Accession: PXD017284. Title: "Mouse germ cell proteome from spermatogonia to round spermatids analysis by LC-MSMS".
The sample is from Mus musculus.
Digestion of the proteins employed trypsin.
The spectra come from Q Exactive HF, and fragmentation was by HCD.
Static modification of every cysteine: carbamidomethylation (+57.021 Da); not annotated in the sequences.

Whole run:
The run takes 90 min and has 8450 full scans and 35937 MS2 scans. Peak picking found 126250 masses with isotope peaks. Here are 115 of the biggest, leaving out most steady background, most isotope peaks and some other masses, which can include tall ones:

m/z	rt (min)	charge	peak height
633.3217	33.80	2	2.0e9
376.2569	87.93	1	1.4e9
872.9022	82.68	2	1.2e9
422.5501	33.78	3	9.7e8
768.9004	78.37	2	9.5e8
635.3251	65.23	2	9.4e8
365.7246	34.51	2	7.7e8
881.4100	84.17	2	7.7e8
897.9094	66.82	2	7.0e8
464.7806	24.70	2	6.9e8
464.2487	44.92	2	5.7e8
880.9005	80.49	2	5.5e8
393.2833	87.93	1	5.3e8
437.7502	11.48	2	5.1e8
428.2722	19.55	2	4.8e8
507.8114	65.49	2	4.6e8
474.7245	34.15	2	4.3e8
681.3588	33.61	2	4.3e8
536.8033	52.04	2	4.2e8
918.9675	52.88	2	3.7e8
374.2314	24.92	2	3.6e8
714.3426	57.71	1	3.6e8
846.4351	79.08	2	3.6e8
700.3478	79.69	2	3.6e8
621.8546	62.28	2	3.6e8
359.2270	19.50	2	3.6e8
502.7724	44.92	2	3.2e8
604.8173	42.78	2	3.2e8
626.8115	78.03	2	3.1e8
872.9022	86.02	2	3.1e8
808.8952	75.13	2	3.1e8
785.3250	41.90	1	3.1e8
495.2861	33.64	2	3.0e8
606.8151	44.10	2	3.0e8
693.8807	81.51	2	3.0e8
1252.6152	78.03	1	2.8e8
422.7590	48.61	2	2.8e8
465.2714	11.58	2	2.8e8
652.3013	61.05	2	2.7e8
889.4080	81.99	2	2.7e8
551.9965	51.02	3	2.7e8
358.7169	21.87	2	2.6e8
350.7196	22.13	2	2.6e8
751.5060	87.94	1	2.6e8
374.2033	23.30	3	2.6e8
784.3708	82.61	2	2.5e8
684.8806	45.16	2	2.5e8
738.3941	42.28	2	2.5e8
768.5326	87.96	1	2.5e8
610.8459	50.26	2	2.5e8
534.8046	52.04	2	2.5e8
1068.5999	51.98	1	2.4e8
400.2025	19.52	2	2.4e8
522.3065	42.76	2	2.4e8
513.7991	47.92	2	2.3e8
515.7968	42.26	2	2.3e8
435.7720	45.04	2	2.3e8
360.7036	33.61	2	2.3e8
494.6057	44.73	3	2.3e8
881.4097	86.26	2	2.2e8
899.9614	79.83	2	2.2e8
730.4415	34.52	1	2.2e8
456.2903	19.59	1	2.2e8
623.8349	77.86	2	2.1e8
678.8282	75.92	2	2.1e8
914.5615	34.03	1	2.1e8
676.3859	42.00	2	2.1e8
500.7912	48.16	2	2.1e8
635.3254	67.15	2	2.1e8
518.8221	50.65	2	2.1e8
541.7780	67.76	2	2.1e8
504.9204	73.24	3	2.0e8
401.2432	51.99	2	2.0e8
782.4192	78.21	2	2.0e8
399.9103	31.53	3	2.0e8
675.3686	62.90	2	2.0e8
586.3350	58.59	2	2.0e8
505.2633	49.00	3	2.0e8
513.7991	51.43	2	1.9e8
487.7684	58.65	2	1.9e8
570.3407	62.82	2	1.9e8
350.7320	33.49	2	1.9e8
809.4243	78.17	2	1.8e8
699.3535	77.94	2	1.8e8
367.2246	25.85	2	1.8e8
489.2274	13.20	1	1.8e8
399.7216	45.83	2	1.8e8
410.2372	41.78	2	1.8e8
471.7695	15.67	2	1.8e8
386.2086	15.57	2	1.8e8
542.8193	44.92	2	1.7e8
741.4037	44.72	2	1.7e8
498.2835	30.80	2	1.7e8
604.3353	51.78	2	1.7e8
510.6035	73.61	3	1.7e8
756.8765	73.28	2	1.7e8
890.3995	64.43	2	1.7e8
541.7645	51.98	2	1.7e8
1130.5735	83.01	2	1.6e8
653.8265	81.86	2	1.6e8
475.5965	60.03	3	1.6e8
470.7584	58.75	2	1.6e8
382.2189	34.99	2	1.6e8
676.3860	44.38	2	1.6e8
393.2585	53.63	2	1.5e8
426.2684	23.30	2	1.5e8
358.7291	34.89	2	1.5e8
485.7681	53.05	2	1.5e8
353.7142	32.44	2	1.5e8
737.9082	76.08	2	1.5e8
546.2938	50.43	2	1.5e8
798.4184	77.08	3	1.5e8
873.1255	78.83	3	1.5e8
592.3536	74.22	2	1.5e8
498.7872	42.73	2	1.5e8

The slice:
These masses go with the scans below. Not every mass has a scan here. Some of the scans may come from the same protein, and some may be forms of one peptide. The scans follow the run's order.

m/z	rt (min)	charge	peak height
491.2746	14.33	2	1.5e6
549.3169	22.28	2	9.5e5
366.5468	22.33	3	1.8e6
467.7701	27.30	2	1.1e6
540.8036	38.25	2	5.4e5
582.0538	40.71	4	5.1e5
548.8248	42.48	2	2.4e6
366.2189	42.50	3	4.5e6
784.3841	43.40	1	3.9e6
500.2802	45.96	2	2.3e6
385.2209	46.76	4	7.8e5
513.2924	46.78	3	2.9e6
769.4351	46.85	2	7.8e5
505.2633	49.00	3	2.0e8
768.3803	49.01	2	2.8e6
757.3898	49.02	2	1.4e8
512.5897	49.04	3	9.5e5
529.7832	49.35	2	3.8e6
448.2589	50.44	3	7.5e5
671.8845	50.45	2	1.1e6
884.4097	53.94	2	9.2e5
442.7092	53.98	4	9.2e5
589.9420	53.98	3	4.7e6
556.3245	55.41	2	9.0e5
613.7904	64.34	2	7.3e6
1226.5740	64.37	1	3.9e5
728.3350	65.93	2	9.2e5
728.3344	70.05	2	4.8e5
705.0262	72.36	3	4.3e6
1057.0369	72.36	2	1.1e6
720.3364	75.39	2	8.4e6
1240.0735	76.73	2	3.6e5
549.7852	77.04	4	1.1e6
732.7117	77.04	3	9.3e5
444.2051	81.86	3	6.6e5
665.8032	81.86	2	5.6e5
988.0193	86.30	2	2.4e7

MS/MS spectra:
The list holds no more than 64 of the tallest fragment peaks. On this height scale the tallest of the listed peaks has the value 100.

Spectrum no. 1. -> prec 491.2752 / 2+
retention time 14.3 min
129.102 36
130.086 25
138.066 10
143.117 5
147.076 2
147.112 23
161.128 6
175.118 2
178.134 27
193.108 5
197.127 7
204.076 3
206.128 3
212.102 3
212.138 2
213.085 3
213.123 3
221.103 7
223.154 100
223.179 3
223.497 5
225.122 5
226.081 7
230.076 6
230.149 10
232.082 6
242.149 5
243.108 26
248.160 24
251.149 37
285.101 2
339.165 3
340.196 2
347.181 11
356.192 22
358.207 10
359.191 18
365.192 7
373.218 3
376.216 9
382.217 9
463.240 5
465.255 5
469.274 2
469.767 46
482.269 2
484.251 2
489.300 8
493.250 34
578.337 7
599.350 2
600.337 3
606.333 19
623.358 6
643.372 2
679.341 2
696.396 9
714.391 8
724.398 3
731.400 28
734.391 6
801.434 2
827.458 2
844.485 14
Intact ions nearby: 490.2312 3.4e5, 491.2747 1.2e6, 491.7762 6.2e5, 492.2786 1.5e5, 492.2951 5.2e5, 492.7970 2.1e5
Explained peaks:
y1: 147.112
y2: 248.160
y3: 376.216
y4: 489.300
y6: 731.400
y7: 844.485
b2: 251.149
b3: 365.192
b4: 493.250
b5: 606.333
b6: 734.391
y1-H2O: 129.102
y1-NH3: 130.086
y2-H2O: 230.149
y3-H2O: 358.207
y3-NH3: 359.191
y5-H2O: 599.350
y5-NH3: 600.337
y7-NH3: 827.458
b3-H2O: 347.181
a2: 223.154
a4: 465.255
a5: 578.337
parent-H2O++: 482.269
int QL: 242.149
int NQ: 243.108
int INQ: 356.192
int INQL: 469.274
int NQLQ: 484.251
Candidate peptides:
#1 HINQLQTK (confidence 0.99)
Protein: Spindle assembly abnormal protein 6 homolog (Sass6, Q80UK7)

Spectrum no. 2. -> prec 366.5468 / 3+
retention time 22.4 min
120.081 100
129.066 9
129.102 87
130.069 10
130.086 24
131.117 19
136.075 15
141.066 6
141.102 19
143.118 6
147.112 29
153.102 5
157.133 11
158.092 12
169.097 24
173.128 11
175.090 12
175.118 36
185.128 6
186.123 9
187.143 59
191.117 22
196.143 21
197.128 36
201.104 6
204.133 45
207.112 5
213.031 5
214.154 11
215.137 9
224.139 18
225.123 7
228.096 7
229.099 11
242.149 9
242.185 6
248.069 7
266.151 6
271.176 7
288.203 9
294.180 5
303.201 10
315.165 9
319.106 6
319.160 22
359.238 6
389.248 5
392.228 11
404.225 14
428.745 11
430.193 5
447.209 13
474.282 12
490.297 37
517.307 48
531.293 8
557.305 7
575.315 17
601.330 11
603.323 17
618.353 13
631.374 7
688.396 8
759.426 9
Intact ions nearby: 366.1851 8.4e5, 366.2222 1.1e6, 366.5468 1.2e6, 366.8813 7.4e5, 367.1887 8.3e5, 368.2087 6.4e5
Explained peaks:
y1: 147.112
y2: 204.133
y5: 575.315
y6: 688.396
y7: 759.426
y8++: 428.745
b2: 242.149
y1-H2O: 129.102
y1-NH3: 130.086
y2-H2O: 186.123
y3-H2O: 315.165
y4-NH3: 430.193
y5-H2O: 557.305
b2-H2O: 224.139
b2-NH3: 225.123
b4-H2O: 392.228
a2: 214.154
Candidate peptides:
#1 QLPAIKNEGK (confidence 0.99)
Protein: Poly [ADP-ribose] polymerase (Parp1, Q921K2)

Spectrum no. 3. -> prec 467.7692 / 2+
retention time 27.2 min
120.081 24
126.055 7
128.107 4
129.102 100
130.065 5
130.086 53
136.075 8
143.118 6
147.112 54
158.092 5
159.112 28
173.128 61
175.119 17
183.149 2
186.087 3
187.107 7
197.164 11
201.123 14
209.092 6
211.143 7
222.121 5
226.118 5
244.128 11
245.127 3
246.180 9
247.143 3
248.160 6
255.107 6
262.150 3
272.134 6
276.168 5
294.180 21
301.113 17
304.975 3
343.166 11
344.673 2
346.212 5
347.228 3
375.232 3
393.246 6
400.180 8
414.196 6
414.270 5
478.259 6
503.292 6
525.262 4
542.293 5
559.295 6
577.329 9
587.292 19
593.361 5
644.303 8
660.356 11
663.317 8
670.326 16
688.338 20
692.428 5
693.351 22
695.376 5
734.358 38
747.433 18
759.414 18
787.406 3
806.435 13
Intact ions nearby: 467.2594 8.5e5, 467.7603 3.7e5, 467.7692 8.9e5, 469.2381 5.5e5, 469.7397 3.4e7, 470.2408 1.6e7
Explained peaks:
y1: 147.112
y2: 294.180
y3: 393.246
y6: 693.351
y7: 806.435
b5: 542.293
y1-H2O: 129.102
y1-NH3: 130.086
y2-H2O: 276.168
b5-NH3: 525.262
int AND: 301.113
int ANDV: 400.180
int IAND: 414.196
F immonium: 120.081
Candidate peptides:
#1 KIANDVFK (confidence 0.99)
Protein: Long-chain fatty acid transport protein 4 (Slc27a4, Q91VE0)

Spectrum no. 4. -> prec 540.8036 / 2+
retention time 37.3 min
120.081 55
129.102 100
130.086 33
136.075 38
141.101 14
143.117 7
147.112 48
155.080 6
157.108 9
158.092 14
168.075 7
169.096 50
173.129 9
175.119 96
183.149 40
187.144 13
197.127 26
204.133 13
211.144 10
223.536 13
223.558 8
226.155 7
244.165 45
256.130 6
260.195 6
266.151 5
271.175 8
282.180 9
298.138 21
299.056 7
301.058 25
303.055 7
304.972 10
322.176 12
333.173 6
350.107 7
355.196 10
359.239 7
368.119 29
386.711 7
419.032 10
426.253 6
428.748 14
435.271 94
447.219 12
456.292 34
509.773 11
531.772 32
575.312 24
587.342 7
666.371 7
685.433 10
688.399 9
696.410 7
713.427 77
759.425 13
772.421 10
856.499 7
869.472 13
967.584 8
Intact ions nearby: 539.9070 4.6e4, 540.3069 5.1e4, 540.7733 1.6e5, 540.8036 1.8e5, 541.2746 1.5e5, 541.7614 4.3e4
Against scan 2, the neutral mass is about 17.03 Da lighter. The peaks in common include that scan's y1, y2, y5, y6, y7 and y8++.
Explained peaks:
y1: 147.112
y2: 204.133
y3: 333.173
y4: 447.219
y5: 575.312
y6: 688.399
y7: 759.425
y8: 856.499
y8++: 428.748
b3: 322.176
y1-H2O: 129.102
y1-NH3: 130.086
a2: 197.127
Candidate peptides:
#1 [Gln->pyro-Glu]-QLPAIKNEGK (confidence 0.99)
Protein: Poly [ADP-ribose] polymerase (Parp1, Q921K2)

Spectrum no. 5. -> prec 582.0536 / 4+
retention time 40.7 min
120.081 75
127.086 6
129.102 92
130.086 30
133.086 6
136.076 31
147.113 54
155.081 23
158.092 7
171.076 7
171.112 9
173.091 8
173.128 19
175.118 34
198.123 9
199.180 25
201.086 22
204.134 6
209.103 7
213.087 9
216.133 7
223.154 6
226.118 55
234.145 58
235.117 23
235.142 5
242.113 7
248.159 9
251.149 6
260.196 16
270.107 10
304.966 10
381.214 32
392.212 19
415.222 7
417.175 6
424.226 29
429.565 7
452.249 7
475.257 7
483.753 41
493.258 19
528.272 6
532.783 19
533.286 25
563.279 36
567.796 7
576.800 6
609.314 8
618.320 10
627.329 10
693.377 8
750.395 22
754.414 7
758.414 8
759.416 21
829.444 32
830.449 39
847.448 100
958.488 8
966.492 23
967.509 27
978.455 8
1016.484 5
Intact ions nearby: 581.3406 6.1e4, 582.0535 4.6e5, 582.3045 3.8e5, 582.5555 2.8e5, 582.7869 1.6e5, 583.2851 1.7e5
Explained peaks:
y1: 147.113
y2: 248.159
y4: 392.212
y5: 493.258
y7: 693.377
y8: 750.395
y9: 847.448
y9++: 424.226
b7: 754.414
b9: 966.492
b9++: 483.753
b10++: 533.286
b11++: 576.800
b12++: 627.329
b19++: 967.509
y1-H2O: 129.102
y1-NH3: 130.086
y5-H2O: 475.257
y9-H2O: 829.444
y9-H2O++: 415.222
y10-NH3: 958.488
y11-NH3++: 528.272
b2-H2O: 226.118
b11-H2O++: 567.796
b12-H2O++: 618.320
a2: 216.133
int GP-CO: 127.086
int GP: 155.081
int PD: 213.087
int SGP: 242.113
int GPD: 270.107
int PLSGP: 452.249
Candidate peptides:
#1 DKRPLSGPDVSTPQPGSLTSGTK (confidence 0.99)
Protein: Serine/threonine-protein kinase PAK 4 (Pak4, Q8BTW9)

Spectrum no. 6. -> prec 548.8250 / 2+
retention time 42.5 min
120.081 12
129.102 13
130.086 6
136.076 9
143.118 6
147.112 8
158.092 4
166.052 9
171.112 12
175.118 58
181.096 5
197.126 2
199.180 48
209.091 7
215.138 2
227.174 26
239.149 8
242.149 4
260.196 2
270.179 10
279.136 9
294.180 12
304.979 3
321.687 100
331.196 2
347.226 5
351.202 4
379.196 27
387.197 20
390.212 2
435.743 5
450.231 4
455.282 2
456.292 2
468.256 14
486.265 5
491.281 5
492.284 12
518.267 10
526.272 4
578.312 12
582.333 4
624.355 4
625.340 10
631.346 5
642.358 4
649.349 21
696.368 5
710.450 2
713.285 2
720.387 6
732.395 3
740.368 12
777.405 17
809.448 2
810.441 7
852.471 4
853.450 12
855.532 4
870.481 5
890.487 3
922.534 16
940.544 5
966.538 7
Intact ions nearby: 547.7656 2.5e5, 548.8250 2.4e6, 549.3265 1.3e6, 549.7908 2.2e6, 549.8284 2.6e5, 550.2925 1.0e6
Explained peaks:
y1: 175.118
y3: 387.197
y5: 642.358
y5++: 321.687
y6++: 379.196
y7: 870.481
y7++: 435.743
y8++: 492.284
b2: 227.174
b4: 455.282
b6: 710.450
b8: 922.534
y1-NH3: 158.092
y4-NH3: 526.272
y5-H2O: 624.355
y5-NH3: 625.340
y6-NH3: 740.368
y7-H2O: 852.471
y7-NH3: 853.450
y8-NH3: 966.538
a2: 199.180
int DVRP: 468.256
Candidate peptides:
#1 ILLDVRPDR (confidence 0.99)
Protein: RNA helicase (Ddx43, D3Z6P9)

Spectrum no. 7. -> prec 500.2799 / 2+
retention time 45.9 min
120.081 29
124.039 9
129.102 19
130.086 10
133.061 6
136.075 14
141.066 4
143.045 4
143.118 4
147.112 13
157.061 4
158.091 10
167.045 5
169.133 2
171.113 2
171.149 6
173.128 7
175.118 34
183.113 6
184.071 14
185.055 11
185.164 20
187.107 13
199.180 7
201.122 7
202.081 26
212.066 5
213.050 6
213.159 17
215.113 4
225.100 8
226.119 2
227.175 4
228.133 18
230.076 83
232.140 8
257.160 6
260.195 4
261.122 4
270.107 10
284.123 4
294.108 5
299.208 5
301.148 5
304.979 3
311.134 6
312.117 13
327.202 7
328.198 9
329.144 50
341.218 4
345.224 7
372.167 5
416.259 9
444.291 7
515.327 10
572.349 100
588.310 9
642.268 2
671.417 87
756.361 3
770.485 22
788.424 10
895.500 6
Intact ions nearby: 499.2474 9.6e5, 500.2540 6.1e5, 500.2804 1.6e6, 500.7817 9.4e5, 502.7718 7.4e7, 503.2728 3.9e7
Explained peaks:
y1: 175.118
y2: 232.140
y3: 345.224
y4: 444.291
y5: 515.327
y6: 572.349
y7: 671.417
y8: 770.485
b2: 230.076
b3: 329.144
y1-NH3: 158.091
y2-NH3: 215.113
y3-NH3: 328.198
b2-H2O: 212.066
b2-NH3: 213.050
b3-H2O: 311.134
b3-NH3: 312.117
a2: 202.081
a3: 301.148
int AV-CO: 143.118
int AV: 171.113
int VI-CO: 185.164
int VI: 213.159
int VGA: 228.133
int VVGA: 327.202
int GAVI: 341.218
Candidate peptides:
#1 NDVVGAVIGR (confidence 0.99)
Protein: RNA helicase (Ddx43, D3Z6P9)

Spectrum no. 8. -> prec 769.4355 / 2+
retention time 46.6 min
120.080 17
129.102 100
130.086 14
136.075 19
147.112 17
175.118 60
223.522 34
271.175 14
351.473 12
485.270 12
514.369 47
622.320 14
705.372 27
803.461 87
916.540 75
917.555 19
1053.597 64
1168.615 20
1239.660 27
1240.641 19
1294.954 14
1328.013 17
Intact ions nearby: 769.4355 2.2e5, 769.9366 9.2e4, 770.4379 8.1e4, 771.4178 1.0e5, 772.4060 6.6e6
Explained peaks:
y1: 175.118
y4: 514.369
y7: 803.461
y8: 916.540
y9: 1053.597
y10: 1168.615
y11: 1239.660
y13++: 705.372
b5: 485.270
b6: 622.320
y2-NH3: 271.175
Candidate peptides:
#1 KAVADHLSSDLILR (confidence 0.99)
Protein: RNA helicase (Ddx43, D3Z6P9)

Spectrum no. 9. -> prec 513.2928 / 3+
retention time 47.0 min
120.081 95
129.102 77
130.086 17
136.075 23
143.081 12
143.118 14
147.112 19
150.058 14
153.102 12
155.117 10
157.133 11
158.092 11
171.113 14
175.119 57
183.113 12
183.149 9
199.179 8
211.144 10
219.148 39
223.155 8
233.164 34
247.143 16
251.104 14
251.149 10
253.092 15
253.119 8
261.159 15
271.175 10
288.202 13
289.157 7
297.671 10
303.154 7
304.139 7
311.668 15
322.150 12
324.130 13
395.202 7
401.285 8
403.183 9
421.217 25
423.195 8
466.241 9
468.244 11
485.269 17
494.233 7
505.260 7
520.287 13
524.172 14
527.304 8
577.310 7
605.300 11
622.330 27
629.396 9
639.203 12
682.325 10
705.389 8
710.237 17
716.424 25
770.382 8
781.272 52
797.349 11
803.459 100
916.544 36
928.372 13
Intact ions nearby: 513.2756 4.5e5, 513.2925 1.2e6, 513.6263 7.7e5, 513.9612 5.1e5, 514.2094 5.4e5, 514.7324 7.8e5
The same neutral mass as scan 8, at another charge and at about the same time. Recurring here: scan 8's b5, b6, y1, y7, y8 and y13++.
Explained peaks:
y1: 175.119
y2: 288.202
y3: 401.285
y5: 629.396
y6: 716.424
y7: 803.459
y8: 916.544
y9++: 527.304
y13++: 705.389
b5: 485.269
b6: 622.330
b6++: 311.668
y1-NH3: 158.092
y2-NH3: 271.175
b2-NH3: 183.113
b5-NH3: 468.244
b6-NH3: 605.300
b6-NH3++: 303.154
int ADH: 324.130
int LSSD: 403.183
int VADH: 423.195
Candidate peptides:
#1 KAVADHLSSDLILR (confidence 0.99)
Protein: RNA helicase (Ddx43, D3Z6P9)

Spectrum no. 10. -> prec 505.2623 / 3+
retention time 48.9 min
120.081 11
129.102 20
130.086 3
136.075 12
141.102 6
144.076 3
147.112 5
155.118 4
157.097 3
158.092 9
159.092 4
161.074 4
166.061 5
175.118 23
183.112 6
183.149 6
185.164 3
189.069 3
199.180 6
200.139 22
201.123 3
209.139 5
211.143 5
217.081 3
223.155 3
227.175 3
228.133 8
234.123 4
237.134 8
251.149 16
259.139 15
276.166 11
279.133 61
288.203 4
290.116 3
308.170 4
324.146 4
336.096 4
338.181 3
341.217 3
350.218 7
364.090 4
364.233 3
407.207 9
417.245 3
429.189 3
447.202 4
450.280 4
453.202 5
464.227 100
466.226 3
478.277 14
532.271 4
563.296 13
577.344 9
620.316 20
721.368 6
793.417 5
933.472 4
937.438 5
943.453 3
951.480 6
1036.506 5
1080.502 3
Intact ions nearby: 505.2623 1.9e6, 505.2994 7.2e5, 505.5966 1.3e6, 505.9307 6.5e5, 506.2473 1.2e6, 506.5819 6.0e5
Explained peaks:
y1: 175.118
y2: 276.166
y3: 407.207
y4: 464.227
y5: 563.296
y6: 620.316
y7: 721.368
y9: 937.438
y10: 1036.506
b2: 228.133
b3: 341.217
b4: 478.277
b5: 577.344
b7: 793.417
b9: 951.480
y1-NH3: 158.092
y2-NH3: 259.139
y4-NH3: 447.202
b9-H2O: 933.472
a2: 200.139
a4: 450.280
int GV-CO: 129.102
int GV: 157.097
int GM-CO: 161.074
int VT-H2O: 183.112
int GM: 189.069
int LL-CO: 199.180
int VT: 201.123
int HV-CO: 209.139
int TD: 217.081
int LH-CO: 223.155
int LL: 227.175
int HV: 237.134
int LH: 251.149
int GMT: 290.116
int HVT: 338.181
int LHV: 350.218
int LLH: 364.233
Candidate peptides:
#1 NLLHVTDTGVGMTR (confidence 0.99)
Protein: Endoplasmin (Hsp90b1, P08113)

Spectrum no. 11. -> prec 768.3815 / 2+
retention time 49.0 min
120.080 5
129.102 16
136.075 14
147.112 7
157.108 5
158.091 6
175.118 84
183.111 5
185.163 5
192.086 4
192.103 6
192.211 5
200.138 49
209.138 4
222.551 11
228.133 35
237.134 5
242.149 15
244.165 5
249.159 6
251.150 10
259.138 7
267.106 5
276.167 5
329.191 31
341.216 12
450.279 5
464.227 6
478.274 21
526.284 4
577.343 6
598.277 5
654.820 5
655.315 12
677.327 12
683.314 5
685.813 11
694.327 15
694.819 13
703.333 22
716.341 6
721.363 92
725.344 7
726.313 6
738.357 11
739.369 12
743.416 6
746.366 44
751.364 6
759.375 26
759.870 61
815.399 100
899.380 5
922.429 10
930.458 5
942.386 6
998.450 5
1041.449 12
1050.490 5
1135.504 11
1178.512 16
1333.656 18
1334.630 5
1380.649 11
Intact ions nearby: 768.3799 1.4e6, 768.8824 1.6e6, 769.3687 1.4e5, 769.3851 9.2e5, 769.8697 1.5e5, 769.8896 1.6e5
Compared with scan 10, the neutral mass is about 21.98 Da heavier. Shared peaks include scan 10's b2, b3, b4, b5, y1, y2, y4 and y7. Shifted by that mass: scan 10's b7 to 815.399.
Explained peaks:
y1: 175.118
y2: 276.167
y4: 464.227
y7: 721.363
y11++: 598.277
y12++: 654.820
b2: 228.133
b3: 341.216
b4: 478.274
b5: 577.343
b7: 815.399
y1-H2O: 157.108
y1-NH3: 158.091
y2-NH3: 259.138
y9-NH3: 942.386
y11-NH3: 1178.512
a2: 200.138
a4: 450.279
parent-H2O++: 759.375
parent-NH3++: 759.870
int HV-CO: 209.138
int HV: 237.134
int LH: 251.150
Candidate peptides:
#1 NLLHVTDTGVGMTR with a sodium ion in place of a proton (+21.982 Da) (unlocalised) (confidence 0.90)
Protein: Endoplasmin (Hsp90b1, P08113)

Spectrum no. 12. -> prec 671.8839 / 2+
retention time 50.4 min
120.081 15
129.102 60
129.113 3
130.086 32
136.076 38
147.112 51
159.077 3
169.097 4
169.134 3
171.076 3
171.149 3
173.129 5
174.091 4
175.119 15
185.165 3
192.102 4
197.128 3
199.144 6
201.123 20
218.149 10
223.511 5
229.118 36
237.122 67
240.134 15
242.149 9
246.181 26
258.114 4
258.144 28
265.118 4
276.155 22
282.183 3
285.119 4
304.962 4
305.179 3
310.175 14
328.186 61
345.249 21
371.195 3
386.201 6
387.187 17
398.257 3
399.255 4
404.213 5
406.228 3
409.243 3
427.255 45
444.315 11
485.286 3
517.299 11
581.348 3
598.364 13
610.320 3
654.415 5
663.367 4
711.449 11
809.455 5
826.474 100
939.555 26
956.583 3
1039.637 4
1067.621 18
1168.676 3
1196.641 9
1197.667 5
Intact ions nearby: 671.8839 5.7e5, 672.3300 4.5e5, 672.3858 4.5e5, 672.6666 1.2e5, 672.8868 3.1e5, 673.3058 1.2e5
Explained peaks:
y1: 147.112
y2: 276.155
y3: 404.213
y4: 517.299
b3: 398.257
b4: 485.286
b5: 598.364
b6: 711.449
b7: 826.474
b8: 939.555
b9: 1067.621
b10: 1196.641
y1-H2O: 129.102
y1-NH3: 130.086
y2-H2O: 258.144
y3-H2O: 386.201
y3-NH3: 387.187
b5-NH3: 581.348
b7-NH3: 809.455
a1: 129.113
parent-NH3++: 663.367
int IQE: 371.195
Candidate peptides:
#1 RIQSLLDIQEK (confidence 0.99)
Protein: Ubiquitin carboxyl-terminal hydrolase 7 (Usp7, Q6A4J8)

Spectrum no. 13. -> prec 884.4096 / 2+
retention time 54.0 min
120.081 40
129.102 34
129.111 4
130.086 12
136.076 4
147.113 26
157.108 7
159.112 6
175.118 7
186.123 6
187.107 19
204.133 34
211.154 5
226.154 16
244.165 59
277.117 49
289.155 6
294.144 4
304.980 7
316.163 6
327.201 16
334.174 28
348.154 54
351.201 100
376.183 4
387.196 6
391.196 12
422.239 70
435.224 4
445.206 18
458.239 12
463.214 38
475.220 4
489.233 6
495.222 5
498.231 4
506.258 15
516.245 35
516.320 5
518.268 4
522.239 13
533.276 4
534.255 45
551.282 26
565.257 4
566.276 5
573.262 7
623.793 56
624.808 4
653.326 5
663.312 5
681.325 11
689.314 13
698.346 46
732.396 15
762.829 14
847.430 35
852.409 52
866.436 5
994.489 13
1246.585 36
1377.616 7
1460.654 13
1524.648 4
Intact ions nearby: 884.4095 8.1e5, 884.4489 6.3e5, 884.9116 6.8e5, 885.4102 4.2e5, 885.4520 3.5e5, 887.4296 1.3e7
Explained peaks:
y1: 147.113
y2: 244.165
y3: 391.196
y4: 522.239
b4: 516.320
b6: 732.396
b7: 847.430
b8: 994.489
b9++: 566.276
b10: 1246.585
b10++: 623.793
b11: 1377.616
b11++: 689.314
b12: 1524.648
b12++: 762.829
y1-H2O: 129.102
y1-NH3: 130.086
y2-H2O: 226.154
y3-CH4SO: 327.201
y4-CH4SO: 458.239
y5-CH4SO: 573.262
b8-NH3++: 489.233
b12-CH4SO: 1460.654
a1: 129.111
parent-CH4SO++: 852.409
F immonium: 120.081
Candidate peptides:
#1 RVFITDDFHDMM[Oxidation]PK (confidence 0.99)
Protein: Endoplasmin (Hsp90b1, P08113)

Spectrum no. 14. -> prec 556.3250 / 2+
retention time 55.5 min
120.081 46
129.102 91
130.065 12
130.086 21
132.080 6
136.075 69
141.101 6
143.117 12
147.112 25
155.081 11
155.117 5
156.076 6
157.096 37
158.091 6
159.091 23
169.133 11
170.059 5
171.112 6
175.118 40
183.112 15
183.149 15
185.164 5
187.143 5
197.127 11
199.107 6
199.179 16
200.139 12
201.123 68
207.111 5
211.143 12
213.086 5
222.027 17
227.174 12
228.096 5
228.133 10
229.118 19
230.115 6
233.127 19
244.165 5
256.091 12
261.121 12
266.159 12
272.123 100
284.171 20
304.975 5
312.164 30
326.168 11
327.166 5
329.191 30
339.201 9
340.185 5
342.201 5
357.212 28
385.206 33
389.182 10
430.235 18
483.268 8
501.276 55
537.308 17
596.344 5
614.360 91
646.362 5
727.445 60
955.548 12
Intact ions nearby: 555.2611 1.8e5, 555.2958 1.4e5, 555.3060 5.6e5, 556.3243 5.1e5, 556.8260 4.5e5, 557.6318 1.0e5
Explained peaks:
y1: 175.118
y3: 329.191
y4: 430.235
y5: 501.276
y6: 614.360
y7: 727.445
y9: 955.548
b2: 157.096
b3: 272.123
b4: 385.206
y1-NH3: 158.091
y3-NH3: 312.164
y5-H2O: 483.268
y6-H2O: 596.344
a2: 129.102
a4: 357.212
int PG: 155.081
int TP-CO: 171.112
int TP: 199.107
int II-CO: 199.179
int DI-CO: 201.123
int II: 227.174
int DI: 229.118
int ATPG: 327.166
int DII: 342.201
Candidate peptides:
#1 GVDIIIATPGR (confidence 0.99)
Protein: RNA helicase (Ddx43, D3Z6P9)

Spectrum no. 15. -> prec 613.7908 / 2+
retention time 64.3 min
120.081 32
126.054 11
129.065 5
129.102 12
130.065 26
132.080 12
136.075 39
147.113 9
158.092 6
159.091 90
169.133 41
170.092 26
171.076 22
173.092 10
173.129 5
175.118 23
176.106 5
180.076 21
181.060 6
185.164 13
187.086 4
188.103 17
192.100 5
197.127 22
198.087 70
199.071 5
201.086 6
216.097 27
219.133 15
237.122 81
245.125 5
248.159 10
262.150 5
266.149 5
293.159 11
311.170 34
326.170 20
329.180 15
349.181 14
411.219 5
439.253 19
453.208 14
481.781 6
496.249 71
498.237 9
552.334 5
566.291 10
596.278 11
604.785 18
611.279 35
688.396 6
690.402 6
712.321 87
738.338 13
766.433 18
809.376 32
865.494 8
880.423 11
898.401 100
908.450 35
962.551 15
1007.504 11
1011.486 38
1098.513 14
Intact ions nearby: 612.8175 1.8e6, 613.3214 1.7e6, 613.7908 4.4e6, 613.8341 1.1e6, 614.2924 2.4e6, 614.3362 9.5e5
Explained peaks:
y1: 175.118
y2: 262.150
y3: 349.181
y4: 496.249
y5: 611.279
y6: 712.321
y7: 898.401
y8: 1011.486
y9: 1098.513
b2: 216.097
b3: 329.180
y1-NH3: 158.092
y2-NH3: 245.125
b2-H2O: 198.087
b2-NH3: 199.071
b3-H2O: 311.170
b4-NH3: 498.237
a2: 188.103
parent-H2O++: 604.785
F immonium: 120.081
W immonium: 159.091
Candidate peptides:
#1 QSIWTDFSSR (confidence 0.99)
Protein: Long-chain fatty acid transport protein 4 (Slc27a4, Q91VE0)

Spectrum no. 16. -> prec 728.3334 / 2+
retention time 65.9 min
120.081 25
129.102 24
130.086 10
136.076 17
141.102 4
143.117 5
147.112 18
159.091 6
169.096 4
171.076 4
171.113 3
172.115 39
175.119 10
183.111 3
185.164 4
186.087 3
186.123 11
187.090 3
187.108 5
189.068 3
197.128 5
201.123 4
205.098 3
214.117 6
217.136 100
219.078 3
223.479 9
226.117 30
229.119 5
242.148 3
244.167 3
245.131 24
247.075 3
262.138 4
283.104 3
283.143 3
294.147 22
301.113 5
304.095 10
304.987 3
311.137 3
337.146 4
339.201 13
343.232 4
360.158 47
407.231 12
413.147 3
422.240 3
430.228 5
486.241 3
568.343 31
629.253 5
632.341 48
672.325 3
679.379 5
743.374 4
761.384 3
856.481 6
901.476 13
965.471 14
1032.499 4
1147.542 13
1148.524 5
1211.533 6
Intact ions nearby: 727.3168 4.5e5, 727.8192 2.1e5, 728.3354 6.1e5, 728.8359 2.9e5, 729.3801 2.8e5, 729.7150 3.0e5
Explained peaks:
y1: 147.112
y2: 294.147
y3: 407.231
y5: 632.341
y6: 761.384
y8: 965.471
y10: 1211.533
b2: 245.131
b3: 360.158
y1-H2O: 129.102
y1-NH3: 130.086
y3-CH4SO: 343.232
y5-CH4SO: 568.343
y6-H2O: 743.374
y8-CH4SO: 901.476
y10-CH4SO: 1147.542
a2: 217.136
int MG: 189.068
int LD-CO: 201.123
int GF: 205.098
int DM-CO: 219.078
int PQ: 226.117
int LD: 229.119
int QI: 242.148
int DM: 247.075
int DMG: 304.095
int PQI: 339.201
F immonium: 120.081
Candidate peptides:
#1 MLDMGFEPQIM[Oxidation]K (confidence 0.99)
Protein: RNA helicase (Ddx43, D3Z6P9)

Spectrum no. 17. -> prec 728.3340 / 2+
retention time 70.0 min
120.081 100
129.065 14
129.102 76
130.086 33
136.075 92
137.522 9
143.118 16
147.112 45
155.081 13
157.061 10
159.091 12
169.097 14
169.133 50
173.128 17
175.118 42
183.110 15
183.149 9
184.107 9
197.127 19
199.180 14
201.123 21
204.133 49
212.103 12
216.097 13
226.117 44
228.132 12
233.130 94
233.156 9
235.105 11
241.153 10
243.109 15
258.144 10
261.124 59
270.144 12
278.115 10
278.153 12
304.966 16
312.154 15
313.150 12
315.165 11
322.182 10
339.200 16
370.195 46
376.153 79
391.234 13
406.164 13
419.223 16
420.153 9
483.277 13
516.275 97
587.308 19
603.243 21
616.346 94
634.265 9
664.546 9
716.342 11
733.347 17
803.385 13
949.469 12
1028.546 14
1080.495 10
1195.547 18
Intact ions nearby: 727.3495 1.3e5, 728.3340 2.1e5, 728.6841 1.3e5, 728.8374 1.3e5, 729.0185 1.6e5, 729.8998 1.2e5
Explained peaks:
y1: 147.112
y2: 278.153
y3: 391.234
y5: 616.346
y8: 949.469
y10: 1195.547
b2: 261.124
b3: 376.153
y1-H2O: 129.102
y1-NH3: 130.086
b2-CH4SO: 197.127
b3-CH4SO: 312.154
a2: 233.130
int PQI: 339.200
F immonium: 120.081
Candidate peptides:
#1 M[Oxidation]LDMGFEPQIMK (confidence 0.99)
Protein: RNA helicase (Ddx43, D3Z6P9)

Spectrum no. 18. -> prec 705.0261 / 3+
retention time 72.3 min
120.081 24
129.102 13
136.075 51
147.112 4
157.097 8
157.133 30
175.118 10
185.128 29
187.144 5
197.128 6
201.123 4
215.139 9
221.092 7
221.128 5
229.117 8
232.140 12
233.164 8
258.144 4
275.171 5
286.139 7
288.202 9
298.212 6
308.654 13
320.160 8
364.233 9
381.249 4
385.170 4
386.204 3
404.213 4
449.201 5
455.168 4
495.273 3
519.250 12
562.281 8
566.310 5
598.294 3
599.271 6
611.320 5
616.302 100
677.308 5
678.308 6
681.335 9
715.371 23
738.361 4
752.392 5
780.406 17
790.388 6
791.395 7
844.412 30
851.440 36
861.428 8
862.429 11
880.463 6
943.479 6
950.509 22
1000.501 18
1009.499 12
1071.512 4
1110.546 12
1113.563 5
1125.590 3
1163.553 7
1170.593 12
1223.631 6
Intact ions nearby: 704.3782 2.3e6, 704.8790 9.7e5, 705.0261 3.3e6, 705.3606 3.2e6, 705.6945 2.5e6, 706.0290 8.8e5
Explained peaks:
y1: 175.118
y2: 232.140
y5: 519.250
y6: 616.302
y6++: 308.654
y7: 715.371
y8: 844.412
y9: 943.479
y10: 1000.501
y11: 1163.553
b3: 364.233
b4: 495.273
b5: 566.310
b6: 681.335
b7: 780.406
b8: 851.440
b9: 950.509
b10: 1113.563
b11: 1170.593
y6-H2O: 598.294
y6-NH3: 599.271
int GV-CO: 129.102
int GV: 157.097
int VP: 197.128
int VE-CO: 201.123
int YG: 221.092
int VE: 229.117
int ADV: 286.139
int VYG: 320.160
int PGTE: 385.170
int YGVE: 449.201
int HMAD: 455.168
Y immonium: 136.075
Candidate peptides:
#1 LLHMADVAVYGVEVPGTEGR (confidence 0.99)
Protein: Long-chain fatty acid transport protein 4 (Slc27a4, Q91VE0)

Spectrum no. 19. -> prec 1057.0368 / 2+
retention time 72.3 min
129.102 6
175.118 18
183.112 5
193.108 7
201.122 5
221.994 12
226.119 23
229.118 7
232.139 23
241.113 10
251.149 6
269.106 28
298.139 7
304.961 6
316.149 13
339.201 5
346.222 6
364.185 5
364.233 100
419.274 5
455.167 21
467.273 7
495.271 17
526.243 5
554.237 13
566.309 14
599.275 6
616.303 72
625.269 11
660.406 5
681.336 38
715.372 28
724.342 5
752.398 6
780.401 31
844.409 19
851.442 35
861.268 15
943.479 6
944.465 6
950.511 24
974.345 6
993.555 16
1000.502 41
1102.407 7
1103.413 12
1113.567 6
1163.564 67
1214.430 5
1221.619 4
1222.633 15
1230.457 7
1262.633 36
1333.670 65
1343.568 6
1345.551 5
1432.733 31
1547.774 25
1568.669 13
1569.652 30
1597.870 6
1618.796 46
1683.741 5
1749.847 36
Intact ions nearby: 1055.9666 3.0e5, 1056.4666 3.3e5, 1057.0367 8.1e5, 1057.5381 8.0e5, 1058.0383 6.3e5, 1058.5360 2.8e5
The same neutral mass as scan 18, at another charge and at about the same time. The peaks in common include scan 18's y1, y2, y6, y7, y8, y9, y10 and y11.
Explained peaks:
y1: 175.118
y2: 232.139
y6: 616.303
y7: 715.372
y8: 844.409
y9: 943.479
y10: 1000.502
y11: 1163.564
y12: 1262.633
y13: 1333.670
y14: 1432.733
y15: 1547.774
y16: 1618.796
y17: 1749.847
b3: 364.233
b4: 495.271
b5: 566.309
b6: 681.336
b7: 780.401
b8: 851.442
b9: 950.511
b10: 1113.567
y6-NH3: 599.275
b3-H2O: 346.222
int VE-CO: 201.122
int VE: 229.118
int HM-CO: 241.113
int LH: 251.149
int HM: 269.106
int HMAD: 455.167
Candidate peptides:
#1 LLHMADVAVYGVEVPGTEGR (confidence 0.99)
Protein: Long-chain fatty acid transport protein 4 (Slc27a4, Q91VE0)

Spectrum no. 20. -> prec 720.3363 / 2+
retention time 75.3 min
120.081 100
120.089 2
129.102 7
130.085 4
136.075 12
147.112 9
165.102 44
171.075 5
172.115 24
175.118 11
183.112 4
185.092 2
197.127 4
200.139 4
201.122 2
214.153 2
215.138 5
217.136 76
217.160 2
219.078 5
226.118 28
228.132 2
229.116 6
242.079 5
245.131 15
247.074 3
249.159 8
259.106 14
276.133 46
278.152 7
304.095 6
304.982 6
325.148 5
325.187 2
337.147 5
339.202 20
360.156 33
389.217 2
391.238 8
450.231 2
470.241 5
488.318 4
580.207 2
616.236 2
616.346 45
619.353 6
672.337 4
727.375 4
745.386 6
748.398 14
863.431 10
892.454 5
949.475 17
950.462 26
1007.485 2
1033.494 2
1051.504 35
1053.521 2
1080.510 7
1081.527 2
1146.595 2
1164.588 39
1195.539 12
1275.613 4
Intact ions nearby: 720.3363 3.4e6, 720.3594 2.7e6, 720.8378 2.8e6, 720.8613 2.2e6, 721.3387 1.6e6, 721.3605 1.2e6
Compared with scan 16, the neutral mass is about 15.99 Da lighter. Recurring here: scan 16's b2, b3 and y1. Shifted by that mass: that scan's y2 to 278.152, y3 to 391.238, y5 to 616.346, y6 to 745.386, y8 to 949.475.
Explained peaks:
y1: 147.112
y2: 278.152
y3: 391.238
y5: 616.346
y6: 745.386
y7: 892.454
y8: 949.475
y9: 1080.510
y10: 1195.539
b2: 245.131
b3: 360.156
y1-H2O: 129.102
y1-NH3: 130.085
y6-H2O: 727.375
a2: 217.136
int LD-CO: 201.122
int DM-CO: 219.078
int PQ: 226.118
int LD: 229.116
int DM: 247.074
int DMG: 304.095
int PQI: 339.202
int PQIM: 470.241
F immonium: 120.081
Candidate peptides:
#1 MLDMGFEPQIMK (confidence 0.99)
Protein: RNA helicase (Ddx43, D3Z6P9)
Another precursor seems to contribute: FQLTSDEMSLLR, charge 2, m/z 720.36; its peaks: y1 175.118, b2 276.133, b3 389.217, y4 488.318, y5 619.353, y6 748.398, y8 950.462, y9 1051.504, y10 1164.588

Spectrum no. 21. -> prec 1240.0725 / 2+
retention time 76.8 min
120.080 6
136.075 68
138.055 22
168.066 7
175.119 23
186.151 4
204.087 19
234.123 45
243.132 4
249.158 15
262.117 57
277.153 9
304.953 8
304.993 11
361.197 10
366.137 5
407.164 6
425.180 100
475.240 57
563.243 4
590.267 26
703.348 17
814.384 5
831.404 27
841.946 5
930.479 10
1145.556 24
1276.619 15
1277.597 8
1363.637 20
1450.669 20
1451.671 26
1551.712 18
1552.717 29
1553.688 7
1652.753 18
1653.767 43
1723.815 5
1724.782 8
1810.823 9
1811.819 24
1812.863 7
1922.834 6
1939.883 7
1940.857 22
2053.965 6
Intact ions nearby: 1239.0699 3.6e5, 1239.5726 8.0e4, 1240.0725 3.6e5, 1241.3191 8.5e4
Explained peaks:
y1: 175.119
y2: 361.197
y3: 475.240
y4: 590.267
y5: 703.348
y6: 831.404
y7: 930.479
y9: 1145.556
y10: 1276.619
y11: 1363.637
y12: 1450.669
y13: 1551.712
y14: 1652.753
y15: 1723.815
y16: 1810.823
y17: 1939.883
b2: 262.117
b3: 425.180
y6-NH3: 814.384
y17-NH3: 1922.834
b3-H2O: 407.164
a2: 234.123
int IE: 243.132
int YI-CO: 249.158
int YI: 277.153
F immonium: 120.080
Y immonium: 136.075
y12 M+1: 1451.671
y13 M+1: 1552.717
y14 M+1: 1653.767
y16 M+1: 1811.819
Candidate peptides:
#1 NFYIESATTSSMSQVQIDNWR at M+2 (confidence 0.99)
Protein: RNA helicase (Ddx43, D3Z6P9)

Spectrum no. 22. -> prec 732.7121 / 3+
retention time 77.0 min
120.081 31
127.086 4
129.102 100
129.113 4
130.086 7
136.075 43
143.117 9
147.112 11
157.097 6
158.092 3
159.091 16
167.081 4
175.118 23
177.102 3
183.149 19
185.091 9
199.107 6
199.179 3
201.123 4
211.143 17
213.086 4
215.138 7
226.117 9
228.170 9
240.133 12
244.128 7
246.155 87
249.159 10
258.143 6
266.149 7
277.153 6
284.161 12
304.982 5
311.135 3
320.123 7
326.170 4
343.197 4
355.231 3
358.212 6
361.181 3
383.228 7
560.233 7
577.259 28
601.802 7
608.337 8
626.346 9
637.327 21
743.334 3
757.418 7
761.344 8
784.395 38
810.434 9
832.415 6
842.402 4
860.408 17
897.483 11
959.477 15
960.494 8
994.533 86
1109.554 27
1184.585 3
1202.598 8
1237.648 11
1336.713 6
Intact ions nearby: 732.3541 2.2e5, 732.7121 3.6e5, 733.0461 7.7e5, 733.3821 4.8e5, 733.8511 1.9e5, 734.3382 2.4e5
Explained peaks:
y1: 175.118
y2: 246.155
y3: 361.181
y5: 637.327
y6: 784.395
y7: 897.483
y8: 994.533
y9: 1109.554
y10: 1237.648
y11: 1336.713
y14++: 810.434
b2: 258.143
b5: 577.259
b7: 761.344
b8: 860.408
b9: 959.477
b11: 1202.598
b11++: 601.802
y1-NH3: 158.092
b2-H2O: 240.133
b5-NH3: 560.233
b7-H2O: 743.334
b8-H2O: 842.402
b11-H2O: 1184.585
a8: 832.415
int PS-CO: 157.097
int PS-H2O: 167.081
int PL-CO: 183.149
int PS: 185.091
int PL: 211.143
int DP: 213.086
int VK: 228.170
int KD: 244.128
int YL-CO: 249.159
int PSV-H2O: 266.149
int YL: 277.153
int PSV: 284.161
int FY: 311.135
int GFD: 320.123
int DPL: 326.170
int VKD: 343.197
int PLF: 358.212
int PSVV: 383.228
int PSVVKD: 626.346
F immonium: 120.081
R immonium: 129.113
Y immonium: 136.075
Candidate peptides:
#1 KEGFDPSVVKDPLFYLDAR (confidence 0.99)
Protein: Long-chain fatty acid transport protein 4 (Slc27a4, Q91VE0)

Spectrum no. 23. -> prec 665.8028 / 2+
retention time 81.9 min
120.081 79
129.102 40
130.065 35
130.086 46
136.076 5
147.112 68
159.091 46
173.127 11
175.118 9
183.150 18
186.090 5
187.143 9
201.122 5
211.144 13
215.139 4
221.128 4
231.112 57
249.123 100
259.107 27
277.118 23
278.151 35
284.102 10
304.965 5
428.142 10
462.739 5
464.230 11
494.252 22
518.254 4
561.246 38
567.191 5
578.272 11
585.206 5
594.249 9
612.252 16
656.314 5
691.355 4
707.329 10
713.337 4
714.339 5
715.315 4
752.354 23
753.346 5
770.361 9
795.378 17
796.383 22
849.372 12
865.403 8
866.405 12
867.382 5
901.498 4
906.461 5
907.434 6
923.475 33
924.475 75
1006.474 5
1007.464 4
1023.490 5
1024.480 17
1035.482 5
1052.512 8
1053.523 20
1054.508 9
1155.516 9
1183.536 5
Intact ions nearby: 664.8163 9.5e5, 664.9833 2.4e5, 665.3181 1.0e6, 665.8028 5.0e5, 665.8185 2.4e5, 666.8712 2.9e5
Explained peaks:
y1: 147.112
y2: 278.151
y3: 464.230
y4: 578.272
y5: 691.355
y7: 901.498
y8: 1054.508
b2: 277.118
b6: 753.346
b7: 867.382
y1-H2O: 129.102
y1-NH3: 130.086
y4-NH3: 561.246
y9-H2O: 1183.536
b2-H2O: 259.107
b7-H2O: 849.372
a2: 249.123
int PL-CO: 183.150
int PL: 211.144
F immonium: 120.081
W immonium: 159.091
Candidate peptides:
#1 EFEPLLNWMK and an aluminium ion in place of three protons (+23.958 Da), position not fixed by the fragments (confidence 0.90)
Protein: Endoplasmin (Hsp90b1, P08113)

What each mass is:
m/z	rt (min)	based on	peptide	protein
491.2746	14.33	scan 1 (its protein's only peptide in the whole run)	HINQLQTK	Sass6 (rests on one peptide)
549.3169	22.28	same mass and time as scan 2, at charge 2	QLPAIKNEGK	Parp1
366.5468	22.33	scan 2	QLPAIKNEGK	Parp1
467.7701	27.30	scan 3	KIANDVFK	Slc27a4
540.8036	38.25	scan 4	[Gln->pyro-Glu]-QLPAIKNEGK	Parp1
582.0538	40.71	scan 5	DKRPLSGPDVSTPQPGSLTSGTK	Pak4
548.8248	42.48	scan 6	ILLDVRPDR	Ddx43
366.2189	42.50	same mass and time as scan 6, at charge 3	ILLDVRPDR	Ddx43
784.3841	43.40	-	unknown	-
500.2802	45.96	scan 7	NDVVGAVIGR	Ddx43
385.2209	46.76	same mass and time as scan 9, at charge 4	KAVADHLSSDLILR	Ddx43
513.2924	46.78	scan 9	KAVADHLSSDLILR	Ddx43
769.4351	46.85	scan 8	KAVADHLSSDLILR	Ddx43
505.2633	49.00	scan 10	NLLHVTDTGVGMTR	Hsp90b1
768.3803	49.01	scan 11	NLLHVTDTGVGMTR, carrying a sodium ion in place of a proton (+21.982 Da) at an undetermined site	Hsp90b1
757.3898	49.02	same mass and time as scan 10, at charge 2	NLLHVTDTGVGMTR	Hsp90b1
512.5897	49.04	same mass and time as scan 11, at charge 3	NLLHVTDTGVGMTR and a sodium ion in place of a proton (+21.982 Da), position not fixed by the fragments	Hsp90b1
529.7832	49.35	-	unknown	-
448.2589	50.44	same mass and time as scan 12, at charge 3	RIQSLLDIQEK	Usp7
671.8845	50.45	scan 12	RIQSLLDIQEK	Usp7
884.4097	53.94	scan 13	RVFITDDFHDMM[Oxidation]PK	Hsp90b1
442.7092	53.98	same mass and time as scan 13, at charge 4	RVFITDDFHDMM[Oxidation]PK	Hsp90b1
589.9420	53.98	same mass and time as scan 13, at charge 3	RVFITDDFHDMM[Oxidation]PK	Hsp90b1
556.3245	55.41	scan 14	GVDIIIATPGR	Ddx43
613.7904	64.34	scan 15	QSIWTDFSSR	Slc27a4
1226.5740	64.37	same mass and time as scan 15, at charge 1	QSIWTDFSSR	Slc27a4
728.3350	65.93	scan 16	MLDMGFEPQIM[Oxidation]K	Ddx43
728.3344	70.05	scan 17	M[Oxidation]LDMGFEPQIMK	Ddx43
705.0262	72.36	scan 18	LLHMADVAVYGVEVPGTEGR	Slc27a4
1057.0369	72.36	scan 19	LLHMADVAVYGVEVPGTEGR	Slc27a4
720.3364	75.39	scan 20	MLDMGFEPQIMK	Ddx43
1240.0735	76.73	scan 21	NFYIESATTSSMSQVQIDNWR at M+2	Ddx43
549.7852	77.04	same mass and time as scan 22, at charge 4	KEGFDPSVVKDPLFYLDAR	Slc27a4
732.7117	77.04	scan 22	KEGFDPSVVKDPLFYLDAR	Slc27a4
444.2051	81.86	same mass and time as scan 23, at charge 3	EFEPLLNWMK + an aluminium ion in place of three protons (+23.958 Da) (site open)	Hsp90b1
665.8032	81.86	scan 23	EFEPLLNWMK, carrying an aluminium ion in place of three protons (+23.958 Da) at an undetermined site	Hsp90b1
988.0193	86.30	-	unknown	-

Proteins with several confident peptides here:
- Scans 3, 15, 18, 19 and 22: 4 peptides of Long-chain fatty acid transport protein 4 (Slc27a4, Q91VE0). These scans cover residues 365-374, 472-479, 528-547 and 603-621 of its 643 residues.
- Scans 6, 7, 8, 9, 14, 16, 17, 20 and 21: 6 peptides of RNA helicase (Ddx43, D3Z6P9). These scans cover residues 75-84, 195-215, 363-373, 399-419 and 495-508 of its 646 residues.
- Scans 10, 11, 13 and 23: 3 peptides of Endoplasmin (Hsp90b1, P08113). These scans cover residues 143-156, 415-428 and 614-623 of its 802 residues.